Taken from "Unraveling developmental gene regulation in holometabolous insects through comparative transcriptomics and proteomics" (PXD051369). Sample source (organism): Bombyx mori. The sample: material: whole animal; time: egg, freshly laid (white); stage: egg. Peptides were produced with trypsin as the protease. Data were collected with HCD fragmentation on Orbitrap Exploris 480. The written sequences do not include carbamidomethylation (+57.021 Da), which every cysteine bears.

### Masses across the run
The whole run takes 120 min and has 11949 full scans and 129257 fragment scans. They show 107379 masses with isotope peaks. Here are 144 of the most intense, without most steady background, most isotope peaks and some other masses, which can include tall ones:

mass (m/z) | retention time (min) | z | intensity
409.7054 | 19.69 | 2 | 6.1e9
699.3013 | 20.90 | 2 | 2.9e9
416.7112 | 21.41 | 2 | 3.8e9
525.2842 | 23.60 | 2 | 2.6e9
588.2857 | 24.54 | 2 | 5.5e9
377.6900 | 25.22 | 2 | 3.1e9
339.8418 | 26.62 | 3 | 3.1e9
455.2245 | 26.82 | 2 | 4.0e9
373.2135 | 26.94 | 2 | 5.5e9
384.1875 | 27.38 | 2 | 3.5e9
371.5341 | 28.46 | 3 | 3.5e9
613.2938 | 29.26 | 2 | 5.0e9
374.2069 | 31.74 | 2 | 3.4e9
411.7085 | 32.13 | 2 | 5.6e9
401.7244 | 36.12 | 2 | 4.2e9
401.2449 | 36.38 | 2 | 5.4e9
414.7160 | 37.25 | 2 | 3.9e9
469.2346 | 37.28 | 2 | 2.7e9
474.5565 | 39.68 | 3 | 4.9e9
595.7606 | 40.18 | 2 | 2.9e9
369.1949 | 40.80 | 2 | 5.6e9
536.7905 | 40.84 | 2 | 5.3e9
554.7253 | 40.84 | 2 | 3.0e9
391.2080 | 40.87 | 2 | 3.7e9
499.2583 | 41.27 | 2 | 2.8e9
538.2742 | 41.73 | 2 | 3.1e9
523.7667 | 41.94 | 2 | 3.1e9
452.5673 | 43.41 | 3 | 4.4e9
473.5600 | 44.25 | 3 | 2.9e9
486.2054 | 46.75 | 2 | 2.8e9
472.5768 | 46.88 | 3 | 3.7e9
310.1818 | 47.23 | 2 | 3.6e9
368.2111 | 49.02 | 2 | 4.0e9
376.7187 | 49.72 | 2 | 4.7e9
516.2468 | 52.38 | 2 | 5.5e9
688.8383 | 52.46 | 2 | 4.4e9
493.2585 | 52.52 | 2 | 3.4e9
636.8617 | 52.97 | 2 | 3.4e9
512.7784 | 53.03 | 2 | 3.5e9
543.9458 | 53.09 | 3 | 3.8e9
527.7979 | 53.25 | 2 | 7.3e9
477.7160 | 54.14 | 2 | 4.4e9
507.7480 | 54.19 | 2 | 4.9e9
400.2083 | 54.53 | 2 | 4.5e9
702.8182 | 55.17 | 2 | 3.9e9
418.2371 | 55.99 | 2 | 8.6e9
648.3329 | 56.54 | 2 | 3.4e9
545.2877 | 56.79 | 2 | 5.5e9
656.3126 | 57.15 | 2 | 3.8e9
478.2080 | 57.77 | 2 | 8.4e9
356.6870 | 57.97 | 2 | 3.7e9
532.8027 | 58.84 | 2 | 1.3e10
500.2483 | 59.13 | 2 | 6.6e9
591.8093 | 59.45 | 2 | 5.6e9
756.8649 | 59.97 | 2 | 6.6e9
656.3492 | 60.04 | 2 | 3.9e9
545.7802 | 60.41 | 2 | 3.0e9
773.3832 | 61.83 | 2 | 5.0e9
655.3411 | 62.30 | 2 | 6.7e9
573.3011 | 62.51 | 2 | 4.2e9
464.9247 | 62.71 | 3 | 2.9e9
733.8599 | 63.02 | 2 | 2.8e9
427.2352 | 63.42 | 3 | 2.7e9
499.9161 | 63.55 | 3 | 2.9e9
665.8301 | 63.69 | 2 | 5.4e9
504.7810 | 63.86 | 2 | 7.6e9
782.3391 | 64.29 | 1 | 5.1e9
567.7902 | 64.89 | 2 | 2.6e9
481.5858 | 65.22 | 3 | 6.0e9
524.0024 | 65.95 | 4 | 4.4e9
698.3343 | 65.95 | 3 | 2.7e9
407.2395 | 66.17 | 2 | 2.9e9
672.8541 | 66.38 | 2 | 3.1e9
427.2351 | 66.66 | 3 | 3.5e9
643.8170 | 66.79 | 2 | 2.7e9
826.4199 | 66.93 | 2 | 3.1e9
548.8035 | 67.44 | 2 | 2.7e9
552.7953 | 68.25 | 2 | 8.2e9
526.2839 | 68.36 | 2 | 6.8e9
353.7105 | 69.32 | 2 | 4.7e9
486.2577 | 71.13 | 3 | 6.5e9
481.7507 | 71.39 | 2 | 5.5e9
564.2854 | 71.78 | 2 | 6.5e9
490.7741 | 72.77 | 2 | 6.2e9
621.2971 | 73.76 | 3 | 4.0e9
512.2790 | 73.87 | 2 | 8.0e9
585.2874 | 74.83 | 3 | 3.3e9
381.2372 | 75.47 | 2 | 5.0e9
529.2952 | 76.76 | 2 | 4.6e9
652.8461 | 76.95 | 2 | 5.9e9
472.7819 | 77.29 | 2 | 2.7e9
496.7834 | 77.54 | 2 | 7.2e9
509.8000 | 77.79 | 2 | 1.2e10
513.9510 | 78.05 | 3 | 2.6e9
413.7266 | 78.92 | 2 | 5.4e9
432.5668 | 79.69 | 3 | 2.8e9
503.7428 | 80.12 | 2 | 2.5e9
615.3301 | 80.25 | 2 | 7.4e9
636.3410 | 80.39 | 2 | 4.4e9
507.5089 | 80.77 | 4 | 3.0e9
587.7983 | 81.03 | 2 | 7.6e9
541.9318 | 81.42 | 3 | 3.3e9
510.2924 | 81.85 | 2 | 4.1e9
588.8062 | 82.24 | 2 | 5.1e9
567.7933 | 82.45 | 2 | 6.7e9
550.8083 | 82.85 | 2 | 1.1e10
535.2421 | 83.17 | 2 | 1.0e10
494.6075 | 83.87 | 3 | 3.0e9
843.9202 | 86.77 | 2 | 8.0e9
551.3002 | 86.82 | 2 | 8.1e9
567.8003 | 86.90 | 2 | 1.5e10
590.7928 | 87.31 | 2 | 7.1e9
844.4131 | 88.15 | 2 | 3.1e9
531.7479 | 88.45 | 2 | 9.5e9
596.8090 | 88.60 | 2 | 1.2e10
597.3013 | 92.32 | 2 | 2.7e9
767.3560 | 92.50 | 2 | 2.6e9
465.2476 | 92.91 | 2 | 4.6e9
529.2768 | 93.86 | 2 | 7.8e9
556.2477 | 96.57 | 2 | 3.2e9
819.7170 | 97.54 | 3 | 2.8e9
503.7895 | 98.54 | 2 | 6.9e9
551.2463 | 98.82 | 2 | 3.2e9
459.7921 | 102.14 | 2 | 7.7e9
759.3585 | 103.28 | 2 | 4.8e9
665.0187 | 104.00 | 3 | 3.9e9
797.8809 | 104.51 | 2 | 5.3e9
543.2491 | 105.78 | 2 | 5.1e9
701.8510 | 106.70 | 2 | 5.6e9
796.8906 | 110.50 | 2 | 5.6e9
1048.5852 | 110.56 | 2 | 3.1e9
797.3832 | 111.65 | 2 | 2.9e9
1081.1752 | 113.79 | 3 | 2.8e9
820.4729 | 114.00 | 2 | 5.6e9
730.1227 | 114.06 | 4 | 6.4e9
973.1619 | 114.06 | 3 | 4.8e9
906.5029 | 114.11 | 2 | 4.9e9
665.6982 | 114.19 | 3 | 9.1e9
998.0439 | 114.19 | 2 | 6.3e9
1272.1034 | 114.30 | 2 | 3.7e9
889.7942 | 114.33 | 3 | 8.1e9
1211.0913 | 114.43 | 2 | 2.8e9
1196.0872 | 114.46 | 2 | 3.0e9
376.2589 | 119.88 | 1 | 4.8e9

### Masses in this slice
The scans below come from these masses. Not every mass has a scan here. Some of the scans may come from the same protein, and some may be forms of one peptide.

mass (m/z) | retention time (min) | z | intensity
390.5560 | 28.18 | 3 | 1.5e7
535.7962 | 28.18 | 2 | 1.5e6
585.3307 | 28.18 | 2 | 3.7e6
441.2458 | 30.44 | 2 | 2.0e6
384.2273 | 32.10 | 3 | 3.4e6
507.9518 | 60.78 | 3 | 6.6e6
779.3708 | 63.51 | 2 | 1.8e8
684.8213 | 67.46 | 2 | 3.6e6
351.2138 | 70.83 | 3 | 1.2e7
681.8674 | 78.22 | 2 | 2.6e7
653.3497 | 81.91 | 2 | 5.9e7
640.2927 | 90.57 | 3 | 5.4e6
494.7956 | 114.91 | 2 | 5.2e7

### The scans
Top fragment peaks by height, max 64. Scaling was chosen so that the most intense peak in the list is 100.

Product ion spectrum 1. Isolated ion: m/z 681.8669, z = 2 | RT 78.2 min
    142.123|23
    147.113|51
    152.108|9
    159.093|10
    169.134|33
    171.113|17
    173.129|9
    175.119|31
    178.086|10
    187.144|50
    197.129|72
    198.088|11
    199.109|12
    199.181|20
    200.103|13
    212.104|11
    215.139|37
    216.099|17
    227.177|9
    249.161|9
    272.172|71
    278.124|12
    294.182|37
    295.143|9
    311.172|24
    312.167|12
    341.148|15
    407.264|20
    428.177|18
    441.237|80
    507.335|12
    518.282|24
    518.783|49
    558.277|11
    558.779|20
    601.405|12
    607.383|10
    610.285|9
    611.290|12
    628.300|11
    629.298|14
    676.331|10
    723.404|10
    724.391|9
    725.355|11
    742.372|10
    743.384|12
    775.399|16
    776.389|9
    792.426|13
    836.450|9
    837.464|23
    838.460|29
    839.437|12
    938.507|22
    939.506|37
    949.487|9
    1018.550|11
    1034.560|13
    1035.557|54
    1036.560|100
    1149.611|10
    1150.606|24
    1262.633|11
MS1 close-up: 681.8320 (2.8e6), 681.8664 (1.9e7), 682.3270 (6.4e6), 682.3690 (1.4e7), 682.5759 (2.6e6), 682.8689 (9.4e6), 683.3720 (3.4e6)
Assigned peaks: 147.113 [y(1) +K], 294.182 [y(2) +F], 407.264 [y(3) +L], 607.383 [y(5) +TV], 836.450 [y(7) +ND], 1034.560 [y(9) +PT], 215.139 [b(2) +LT], 197.129 [b(2)-H2O], 311.172 [b(3)-H2O], 187.144 [a(2)], 428.177 [internal PTND]
Matches: {"LTNPTNDTVLFK": "99%"}

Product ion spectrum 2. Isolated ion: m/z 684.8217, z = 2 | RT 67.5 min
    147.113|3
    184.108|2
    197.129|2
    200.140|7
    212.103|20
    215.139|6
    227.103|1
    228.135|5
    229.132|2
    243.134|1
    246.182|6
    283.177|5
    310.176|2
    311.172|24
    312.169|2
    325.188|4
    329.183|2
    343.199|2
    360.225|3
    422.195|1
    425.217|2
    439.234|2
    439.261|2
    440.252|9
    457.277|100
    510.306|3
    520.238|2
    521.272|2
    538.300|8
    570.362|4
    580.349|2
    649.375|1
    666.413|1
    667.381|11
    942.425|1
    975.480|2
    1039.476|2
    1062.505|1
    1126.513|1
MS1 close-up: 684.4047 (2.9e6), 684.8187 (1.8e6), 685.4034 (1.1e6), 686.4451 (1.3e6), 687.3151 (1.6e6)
Assigned peaks: 147.113 [y(1) +K], 310.176 [y(2) +Y], 942.425 [y(7)], 1039.476 [y(8) +P], 520.238 [y(8)^2], 1126.513 [y(9) +S], 243.134 [b(2) +EI], 975.480 [y(8)-CH4SO], 1062.505 [y(9)-CH4SO], 215.139 [a(2)]
Matches: {"EISPEQLM[Oxidation]DYK": "90%"}

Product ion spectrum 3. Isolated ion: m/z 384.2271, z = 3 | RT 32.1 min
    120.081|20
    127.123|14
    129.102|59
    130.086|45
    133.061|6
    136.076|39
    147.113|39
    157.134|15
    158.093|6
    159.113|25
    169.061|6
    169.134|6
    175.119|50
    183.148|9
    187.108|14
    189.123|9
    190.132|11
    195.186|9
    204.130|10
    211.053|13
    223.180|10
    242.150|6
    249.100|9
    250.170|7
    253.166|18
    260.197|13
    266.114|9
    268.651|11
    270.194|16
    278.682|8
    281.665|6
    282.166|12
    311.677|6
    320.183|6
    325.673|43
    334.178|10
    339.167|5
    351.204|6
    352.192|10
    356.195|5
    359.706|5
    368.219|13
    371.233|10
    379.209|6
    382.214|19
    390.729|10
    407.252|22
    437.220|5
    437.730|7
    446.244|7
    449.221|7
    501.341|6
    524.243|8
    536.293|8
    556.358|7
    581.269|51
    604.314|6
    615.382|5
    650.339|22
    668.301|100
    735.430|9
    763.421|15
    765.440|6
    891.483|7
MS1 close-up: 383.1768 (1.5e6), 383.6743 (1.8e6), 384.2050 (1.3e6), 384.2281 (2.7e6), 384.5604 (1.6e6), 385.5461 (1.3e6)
Assigned peaks: 147.113 [y(1) +K], 260.197 [y(2) +L], 501.341 [y(4) +LQ], 615.382 [y(5) +N], 270.194 [b(2) +LR], 407.252 [b(3) +H], 204.130 [b(3)^2], 536.293 [b(4) +E], 268.651 [b(4)^2], 650.339 [b(5) +N], 325.673 [b(5)^2], 763.421 [b(6) +L], 382.214 [b(6)^2], 891.483 [b(7) +Q], 446.244 [b(7)^2], 129.102 [y(1)-H2O], 130.086 [y(1)-NH3], 371.233 [y(3)-NH3], 253.166 [b(2)-NH3], 437.730 [b(7)-NH3^2], 735.430 [a(6)], 356.195 [internal NLQ]
Matches: {"LRHENLQLK": "99%"}

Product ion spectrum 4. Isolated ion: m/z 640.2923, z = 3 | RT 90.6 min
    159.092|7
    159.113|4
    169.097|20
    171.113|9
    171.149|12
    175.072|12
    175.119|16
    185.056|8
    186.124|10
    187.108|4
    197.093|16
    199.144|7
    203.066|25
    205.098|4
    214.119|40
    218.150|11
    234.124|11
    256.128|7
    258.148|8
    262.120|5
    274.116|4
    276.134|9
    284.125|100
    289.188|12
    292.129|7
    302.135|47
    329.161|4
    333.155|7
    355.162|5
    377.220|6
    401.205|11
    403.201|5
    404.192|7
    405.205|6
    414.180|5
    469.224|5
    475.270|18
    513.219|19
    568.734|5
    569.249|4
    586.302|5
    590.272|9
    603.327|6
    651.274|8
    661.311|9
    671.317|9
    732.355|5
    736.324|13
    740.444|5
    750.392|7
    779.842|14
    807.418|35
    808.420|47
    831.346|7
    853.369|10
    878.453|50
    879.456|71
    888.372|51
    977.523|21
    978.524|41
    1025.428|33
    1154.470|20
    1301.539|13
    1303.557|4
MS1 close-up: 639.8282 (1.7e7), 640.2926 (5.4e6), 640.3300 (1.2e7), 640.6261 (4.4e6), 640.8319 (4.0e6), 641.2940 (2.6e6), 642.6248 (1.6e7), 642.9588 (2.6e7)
Assigned peaks: 175.119 [y(1) +R], 469.224 [y(3) +YM], 671.317 [y(5) +TT], 831.346 [y(6) +C], 888.372 [y(7) +G], 1025.428 [y(8) +H], 513.219 [y(8)^2], 1154.470 [y(9) +E], 1301.539 [y(10) +F], 651.274 [y(10)^2], 736.324 [y(12)^2 +GL], 779.842 [y(13)^2 +S], 853.369 [y(14)^2 +F], 214.119 [b(2) +VN], 568.734 [y(9)-H2O^2], 197.093 [b(2)-NH3], 186.124 [a(2)], 274.116 [internal FSG-H2O], 292.129 [internal FSG], 414.180 [internal FEH]
Matches: {"VNFSGLFEHGCTTYMR": "99%"}
Probably co-isolated: DSVVAGFQWAAK, charge 2, m/z 639.83; its peaks: 203.066 [b(2)], 218.150 [y(2)], 289.188 [y(3)], 302.135 [b(3)], 401.205 [b(4)], 603.327 [y(5)], 750.392 [y(6)], 807.418 [y(7)], 878.453 [y(8)], 977.523 [y(9)]

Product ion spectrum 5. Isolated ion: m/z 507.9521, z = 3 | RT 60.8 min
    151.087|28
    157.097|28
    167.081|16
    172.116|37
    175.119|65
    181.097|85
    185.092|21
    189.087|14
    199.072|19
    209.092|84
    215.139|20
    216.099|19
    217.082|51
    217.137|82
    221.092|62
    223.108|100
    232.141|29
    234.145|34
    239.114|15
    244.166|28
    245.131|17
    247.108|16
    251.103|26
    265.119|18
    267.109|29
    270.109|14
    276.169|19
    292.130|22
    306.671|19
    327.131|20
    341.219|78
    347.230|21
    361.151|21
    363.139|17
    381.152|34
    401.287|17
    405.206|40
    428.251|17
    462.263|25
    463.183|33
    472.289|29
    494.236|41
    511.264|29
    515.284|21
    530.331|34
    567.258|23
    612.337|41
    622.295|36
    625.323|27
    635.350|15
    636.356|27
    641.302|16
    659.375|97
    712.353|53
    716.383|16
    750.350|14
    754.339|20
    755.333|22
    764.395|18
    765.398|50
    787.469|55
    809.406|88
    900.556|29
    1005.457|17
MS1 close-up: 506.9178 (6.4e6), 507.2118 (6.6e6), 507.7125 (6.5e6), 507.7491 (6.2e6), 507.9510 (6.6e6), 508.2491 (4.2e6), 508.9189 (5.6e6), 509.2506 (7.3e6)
Assigned peaks: 175.119 [y(1) +R], 401.287 [y(3) +LL], 530.331 [y(4) +E], 659.375 [y(5) +E], 787.469 [y(6) +K], 900.556 [y(7) +L], 462.263 [y(11)^3], 267.109 [b(2) +HE], 381.152 [b(3) +N], 494.236 [b(4) +L], 622.295 [b(5) +Q], 363.139 [b(3)-H2O], 239.114 [a(2)]
Matches: {"HENLQLKEELLR": "99%"}
Probably co-isolated: MIFKDDYPSSPPK, charge 3, m/z 508.92; its peaks: 244.166 [y(2)], 245.131 [b(2)], 341.219 [y(3)], 428.251 [y(4)], 515.284 [y(5)], 612.337 [y(6)], 750.350 [b(6)], 1005.457 [y(9)]

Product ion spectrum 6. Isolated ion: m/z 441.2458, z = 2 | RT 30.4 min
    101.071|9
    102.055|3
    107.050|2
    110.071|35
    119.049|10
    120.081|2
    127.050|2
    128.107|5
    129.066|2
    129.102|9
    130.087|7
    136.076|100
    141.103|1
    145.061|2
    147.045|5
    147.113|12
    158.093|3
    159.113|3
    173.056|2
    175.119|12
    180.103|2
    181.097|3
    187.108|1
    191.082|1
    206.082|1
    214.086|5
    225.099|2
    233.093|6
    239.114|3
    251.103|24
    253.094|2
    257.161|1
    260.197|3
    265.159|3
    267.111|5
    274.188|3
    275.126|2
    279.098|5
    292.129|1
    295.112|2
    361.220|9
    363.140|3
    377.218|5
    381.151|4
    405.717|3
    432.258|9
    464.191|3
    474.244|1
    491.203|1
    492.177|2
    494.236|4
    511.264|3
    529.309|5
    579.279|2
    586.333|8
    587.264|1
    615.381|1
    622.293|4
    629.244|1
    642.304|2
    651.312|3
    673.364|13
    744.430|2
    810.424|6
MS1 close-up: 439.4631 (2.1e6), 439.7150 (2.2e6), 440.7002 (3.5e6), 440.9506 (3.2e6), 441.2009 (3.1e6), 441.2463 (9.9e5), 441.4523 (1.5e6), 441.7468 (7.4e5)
Relative to scan 3, this peptide measures about 269.18 Da lighter. Recurring here: scan 3's y(1), y(2) and y(5). Shifted by that mass: that scan's b(4) to 267.111 (b(2) here), b(5) to 381.151 (b(3) here), b(6) to 494.236 (b(4) here), b(7) to 622.293 (b(5) here).
Assigned peaks: 147.113 [y(1) +K], 260.197 [y(2) +L], 615.381 [y(5) +NLQ], 744.430 [y(6) +E], 267.111 [b(2) +HE], 381.151 [b(3) +N], 494.236 [b(4) +L], 622.293 [b(5) +Q], 129.102 [y(1)-H2O], 130.087 [y(1)-NH3], 363.140 [b(3)-H2O], 239.114 [a(2)], 101.071 [imm Q], 102.055 [imm E], 110.071 [imm H]
Matches: {"HENLQLK": "99%"}
Probably co-isolated: YDYQQDHHSGPASVR, charge 4, m/z 440.70; its peaks: 175.119 [y(1)], 274.188 [y(2)], 279.098 [b(2)], 361.220 [y(3)], 432.258 [y(4)], 529.309 [y(5)], 586.333 [y(6)], 673.364 [y(7)], 810.424 [y(8)]

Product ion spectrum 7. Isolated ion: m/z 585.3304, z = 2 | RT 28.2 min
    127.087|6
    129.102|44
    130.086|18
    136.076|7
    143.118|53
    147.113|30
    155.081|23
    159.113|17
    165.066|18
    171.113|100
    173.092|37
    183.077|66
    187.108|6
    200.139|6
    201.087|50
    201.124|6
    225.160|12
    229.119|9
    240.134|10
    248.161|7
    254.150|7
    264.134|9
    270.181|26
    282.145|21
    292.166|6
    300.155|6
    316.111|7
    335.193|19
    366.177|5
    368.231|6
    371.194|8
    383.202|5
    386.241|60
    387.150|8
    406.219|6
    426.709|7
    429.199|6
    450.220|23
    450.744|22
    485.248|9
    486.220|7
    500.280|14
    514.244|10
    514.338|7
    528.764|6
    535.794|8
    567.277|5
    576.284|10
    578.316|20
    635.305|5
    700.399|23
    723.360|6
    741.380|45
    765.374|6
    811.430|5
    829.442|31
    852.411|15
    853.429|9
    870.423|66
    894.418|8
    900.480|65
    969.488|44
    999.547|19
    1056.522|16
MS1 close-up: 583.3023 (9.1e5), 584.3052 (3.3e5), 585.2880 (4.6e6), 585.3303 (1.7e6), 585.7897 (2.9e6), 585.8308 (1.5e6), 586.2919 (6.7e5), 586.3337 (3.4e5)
Assigned peaks: 147.113 [y(1) +K], 386.241 [y(4) +PAA], 514.338 [y(5) +K], 700.399 [y(7) +DA], 829.442 [y(8) +E], 900.480 [y(9) +A], 450.744 [y(9)^2], 999.547 [y(10) +V], 500.280 [y(10)^2], 535.794 [y(11)^2 +A], 171.113 [b(2) +VA], 270.181 [b(3) +V], 129.102 [y(1)-H2O], 130.086 [y(1)-NH3], 200.139 [y(2)-H2O], 201.124 [y(2)-NH3], 368.231 [y(4)-H2O], 811.430 [y(8)-H2O], 406.219 [y(8)-H2O^2], 567.277 [b(6)-H2O], 143.118 [a(2)], 173.092 [internal AE-CO], 183.077 [internal AE-H2O], 201.087 [internal AE], 240.134 [internal PAA], 282.145 [internal VAE-H2O], 300.155 [internal VAE], 316.111 [internal AED], 371.194 [internal AVAE], 387.150 [internal AEDA]
Matches: {"VAVAEDAKPAAK": "99%"}

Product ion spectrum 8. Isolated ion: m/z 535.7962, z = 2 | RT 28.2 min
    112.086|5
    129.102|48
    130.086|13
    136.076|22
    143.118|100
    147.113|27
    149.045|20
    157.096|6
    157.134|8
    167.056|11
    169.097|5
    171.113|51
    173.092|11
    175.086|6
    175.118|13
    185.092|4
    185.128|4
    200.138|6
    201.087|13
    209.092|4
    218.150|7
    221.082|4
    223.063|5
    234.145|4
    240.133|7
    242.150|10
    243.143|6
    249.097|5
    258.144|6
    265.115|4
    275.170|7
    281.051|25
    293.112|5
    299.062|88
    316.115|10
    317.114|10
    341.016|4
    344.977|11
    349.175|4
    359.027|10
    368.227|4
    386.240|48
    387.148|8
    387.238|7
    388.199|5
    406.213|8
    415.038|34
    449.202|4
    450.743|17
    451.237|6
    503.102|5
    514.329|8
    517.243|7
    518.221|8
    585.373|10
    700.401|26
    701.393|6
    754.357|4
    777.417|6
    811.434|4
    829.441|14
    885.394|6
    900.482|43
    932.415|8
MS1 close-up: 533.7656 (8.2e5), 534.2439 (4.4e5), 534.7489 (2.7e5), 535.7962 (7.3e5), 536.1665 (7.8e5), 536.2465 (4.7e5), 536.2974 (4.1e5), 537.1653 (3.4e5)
Against scan 7, this peptide measures about 99.07 Da lighter. The two peak together, so the shorter may have broken off the longer in the ion source. The peaks in common include scan 7's y(1), y(4), y(5), y(7), y(8), y(9) and y(9)^2. Shifted by that mass: that scan's b(3) to 171.113 (b(2) here).
Assigned peaks: 147.113 [y(1) +K], 218.150 [y(2) +A], 386.240 [y(4) +PA], 514.329 [y(5) +K], 585.373 [y(6) +A], 700.401 [y(7) +D], 829.441 [y(8) +E], 900.482 [y(9) +A], 450.743 [y(9)^2], 171.113 [b(2) +AV], 242.150 [b(3) +A], 129.102 [y(1)-H2O], 130.086 [y(1)-NH3], 200.138 [y(2)-H2O], 368.227 [y(4)-H2O], 811.434 [y(8)-H2O], 143.118 [a(2)], 169.097 [internal PA], 173.092 [internal AE-CO], 201.087 [internal AE], 240.133 [internal PAA], 316.115 [internal AED], 387.148 [internal AEDA]
Matches: {"AVAEDAKPAAK": "99%"}

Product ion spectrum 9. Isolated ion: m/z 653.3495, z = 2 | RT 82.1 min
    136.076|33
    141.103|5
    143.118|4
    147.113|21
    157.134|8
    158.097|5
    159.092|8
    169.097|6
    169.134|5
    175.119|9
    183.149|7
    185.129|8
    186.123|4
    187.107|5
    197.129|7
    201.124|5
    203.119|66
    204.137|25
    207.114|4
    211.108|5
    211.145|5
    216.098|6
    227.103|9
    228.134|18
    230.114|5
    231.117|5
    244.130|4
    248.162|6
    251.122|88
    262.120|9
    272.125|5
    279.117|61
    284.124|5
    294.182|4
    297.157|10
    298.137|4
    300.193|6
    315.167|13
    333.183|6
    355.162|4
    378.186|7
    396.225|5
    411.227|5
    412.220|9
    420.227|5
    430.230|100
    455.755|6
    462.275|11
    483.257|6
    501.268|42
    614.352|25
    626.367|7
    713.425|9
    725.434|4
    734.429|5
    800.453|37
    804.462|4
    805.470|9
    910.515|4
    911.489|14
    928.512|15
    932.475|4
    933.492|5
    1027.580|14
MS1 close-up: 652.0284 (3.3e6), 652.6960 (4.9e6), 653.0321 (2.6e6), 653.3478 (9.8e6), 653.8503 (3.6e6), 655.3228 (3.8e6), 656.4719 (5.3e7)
Assigned peaks: 147.113 [y(1) +K], 204.137 [y(2) +G], 430.230 [y(4) +PE], 501.268 [y(5) +A], 614.352 [y(6) +I], 713.425 [y(7) +V], 800.453 [y(8) +S], 928.512 [y(9) +Q], 1027.580 [y(10) +V], 279.117 [b(2) +FM], 378.186 [b(3) +V], 186.123 [y(2)-H2O], 187.107 [y(2)-NH3], 315.167 [y(3)-H2O], 412.220 [y(4)-H2O], 483.257 [y(5)-H2O], 911.489 [y(9)-NH3], 455.755 [y(9)-H2O^2], 251.122 [a(2)], 141.103 [internal AP-CO], 157.134 [internal IA-CO], 169.097 [internal AP], 185.129 [internal IA], 216.098 [internal QS], 227.103 [internal PE], 228.134 [internal VQ], 231.117 [internal MV], 284.124 [internal PEG], 300.193 [internal SVI], 355.162 [internal APEG], 411.227 [internal IAPE]
Matches: {"FMVQSVIAPEGK": "99%"}

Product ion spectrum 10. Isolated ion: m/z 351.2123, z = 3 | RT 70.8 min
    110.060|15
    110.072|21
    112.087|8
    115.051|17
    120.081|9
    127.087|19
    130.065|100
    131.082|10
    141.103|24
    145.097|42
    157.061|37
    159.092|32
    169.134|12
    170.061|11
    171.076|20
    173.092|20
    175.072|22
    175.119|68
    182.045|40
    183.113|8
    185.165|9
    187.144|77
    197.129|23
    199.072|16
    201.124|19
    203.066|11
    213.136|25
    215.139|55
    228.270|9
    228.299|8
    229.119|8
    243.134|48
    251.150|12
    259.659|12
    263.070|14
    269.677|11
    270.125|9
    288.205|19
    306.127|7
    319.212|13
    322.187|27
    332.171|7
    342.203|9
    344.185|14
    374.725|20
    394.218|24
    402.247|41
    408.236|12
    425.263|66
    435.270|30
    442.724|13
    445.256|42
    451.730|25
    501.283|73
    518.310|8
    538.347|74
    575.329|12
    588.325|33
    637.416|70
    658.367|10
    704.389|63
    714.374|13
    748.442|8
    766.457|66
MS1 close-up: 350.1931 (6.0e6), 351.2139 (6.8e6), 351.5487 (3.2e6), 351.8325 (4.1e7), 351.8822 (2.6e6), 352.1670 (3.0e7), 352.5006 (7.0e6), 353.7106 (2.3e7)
Assigned peaks: 175.119 [y(1) +R], 288.205 [y(2) +L], 425.263 [y(3) +H], 213.136 [y(3)^2], 538.347 [y(4) +I], 269.677 [y(4)^2], 637.416 [y(5) +V], 319.212 [y(5)^2], 766.457 [y(6) +E], 173.092 [b(2) +AT], 408.236 [y(3)-NH3], 748.442 [y(6)-H2O], 374.725 [y(6)-H2O^2], 145.097 [a(2)], 342.203 [internal LEV], 344.185 [internal TLE], 110.072 [imm H], 112.087 [imm R-NH3]
Matches: {"ATLEVIHLR": "99%"}

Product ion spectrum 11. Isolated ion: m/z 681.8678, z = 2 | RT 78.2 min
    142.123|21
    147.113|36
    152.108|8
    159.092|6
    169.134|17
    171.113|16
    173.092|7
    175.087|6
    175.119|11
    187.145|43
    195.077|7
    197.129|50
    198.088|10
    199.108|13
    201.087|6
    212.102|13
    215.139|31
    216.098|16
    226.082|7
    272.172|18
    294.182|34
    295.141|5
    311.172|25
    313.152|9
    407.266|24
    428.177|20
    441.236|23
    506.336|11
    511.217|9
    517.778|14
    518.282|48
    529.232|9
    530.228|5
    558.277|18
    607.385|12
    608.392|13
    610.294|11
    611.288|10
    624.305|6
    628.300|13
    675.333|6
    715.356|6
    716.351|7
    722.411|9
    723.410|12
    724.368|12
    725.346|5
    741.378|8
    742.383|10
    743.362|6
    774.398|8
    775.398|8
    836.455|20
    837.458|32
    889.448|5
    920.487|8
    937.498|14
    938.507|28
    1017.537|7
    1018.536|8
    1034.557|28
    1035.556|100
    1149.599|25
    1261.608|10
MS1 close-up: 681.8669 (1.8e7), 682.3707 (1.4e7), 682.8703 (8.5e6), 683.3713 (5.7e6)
The same precursor as scan 1 and at about the same time. The peaks in common include that scan's b(2), y(1), y(2), y(3), y(5), y(7) and y(9).
Assigned peaks: 147.113 [y(1) +K], 294.182 [y(2) +F], 407.266 [y(3) +L], 506.336 [y(4) +V], 607.385 [y(5) +T], 722.411 [y(6) +D], 836.455 [y(7) +N], 937.498 [y(8) +T], 1034.557 [y(9) +P], 517.778 [y(9)^2], 215.139 [b(2) +LT], 1017.537 [y(9)-NH3], 197.129 [b(2)-H2O], 311.172 [b(3)-H2O], 624.305 [b(6)-NH3], 187.145 [a(2)], 295.141 [internal TNP-H2O], 313.152 [internal TNP], 428.177 [internal PTND], 628.300 [internal PTNDTV], 1018.536 [y(9)-NH3 M+1]
Matches: {"LTNPTNDTVLFK": "99%"}

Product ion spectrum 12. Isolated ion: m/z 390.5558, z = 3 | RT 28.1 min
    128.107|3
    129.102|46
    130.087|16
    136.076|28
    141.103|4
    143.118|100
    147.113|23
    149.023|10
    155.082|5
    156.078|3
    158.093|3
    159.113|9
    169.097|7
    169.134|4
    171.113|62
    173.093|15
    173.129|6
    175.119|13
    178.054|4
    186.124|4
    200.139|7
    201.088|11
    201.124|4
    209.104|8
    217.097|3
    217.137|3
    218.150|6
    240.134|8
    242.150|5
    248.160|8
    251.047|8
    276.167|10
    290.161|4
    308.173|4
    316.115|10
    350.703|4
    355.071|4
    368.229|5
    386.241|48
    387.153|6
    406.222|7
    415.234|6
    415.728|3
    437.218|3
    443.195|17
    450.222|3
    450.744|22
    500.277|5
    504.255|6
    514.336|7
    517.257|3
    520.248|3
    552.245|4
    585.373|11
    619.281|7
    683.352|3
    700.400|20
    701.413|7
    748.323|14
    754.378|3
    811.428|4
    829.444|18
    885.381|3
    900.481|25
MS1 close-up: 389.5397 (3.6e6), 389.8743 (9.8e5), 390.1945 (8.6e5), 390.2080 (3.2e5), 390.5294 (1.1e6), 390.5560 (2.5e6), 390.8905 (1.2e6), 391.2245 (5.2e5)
The same neutral mass as scan 7, at another charge and at about the same time. Shared peaks include scan 7's y(1), y(4), y(5), y(7), y(8), y(9), y(9)^2 and y(10)^2.
Assigned peaks: 147.113 [y(1) +K], 218.150 [y(2) +A], 386.241 [y(4) +PA], 514.336 [y(5) +K], 585.373 [y(6) +A], 700.400 [y(7) +D], 350.703 [y(7)^2], 829.444 [y(8) +E], 900.481 [y(9) +A], 450.744 [y(9)^2], 500.277 [y(10)^2 +V], 171.113 [b(2) +VA], 129.102 [y(1)-H2O], 130.087 [y(1)-NH3], 200.139 [y(2)-H2O], 201.124 [y(2)-NH3], 368.229 [y(4)-H2O], 811.428 [y(8)-H2O], 406.222 [y(8)-H2O^2], 143.118 [a(2)], 141.103 [internal PA-CO], 169.097 [internal PA], 173.093 [internal AE-CO], 201.088 [internal AE], 240.134 [internal PAA], 242.150 [internal AVA], 316.115 [internal AED], 387.153 [internal AEDA]
Matches: {"VAVAEDAKPAAK": "99%"}
Probably co-isolated: LGIHEDSQNR, charge 3, m/z 390.20; its peaks: 175.119 [y(1)], 504.255 [y(4)], 619.281 [y(5)], 748.323 [y(6)], 885.381 [y(7)]

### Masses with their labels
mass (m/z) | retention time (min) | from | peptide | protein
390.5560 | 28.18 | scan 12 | VAVAEDAKPAAK | MSP domain-containing protein (A0A8R2AST6)
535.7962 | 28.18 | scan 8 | AVAEDAKPAAK | MSP domain-containing protein (A0A8R2AST6)
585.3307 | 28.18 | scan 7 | VAVAEDAKPAAK | MSP domain-containing protein (A0A8R2AST6)
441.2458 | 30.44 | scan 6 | HENLQLK | MSP domain-containing protein (A0A8R2AST6)
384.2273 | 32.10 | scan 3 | LRHENLQLK | MSP domain-containing protein (A0A8R2AST6)
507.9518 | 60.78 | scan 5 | HENLQLKEELLR | MSP domain-containing protein (A0A8R2AST6)
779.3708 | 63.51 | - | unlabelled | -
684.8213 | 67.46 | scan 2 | EISPEQLM[Oxidation]DYK | MSP domain-containing protein (A0A8R2AST6)
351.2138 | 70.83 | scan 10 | ATLEVIHLR | MSP domain-containing protein (A0A8R2AST6)
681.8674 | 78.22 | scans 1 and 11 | LTNPTNDTVLFK | MSP domain-containing protein (A0A8R2AST6)
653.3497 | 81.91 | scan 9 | FMVQSVIAPEGK | MSP domain-containing protein (A0A8R2AST6)
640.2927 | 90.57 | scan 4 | VNFSGLFEHGCTTYMR | MSP domain-containing protein (A0A8R2AST6)
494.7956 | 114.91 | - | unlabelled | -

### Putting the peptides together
- Scans 1, 2, 3, 4, 5, 6, 7, 8, 9, 10, 11 and 12: 10 peptides of MSP domain-containing protein (A0A8R2AST6). These scans cover residues 18-45, 90-101, 110-120, 150-161, 203-211 and 217-230 of its 279 residues.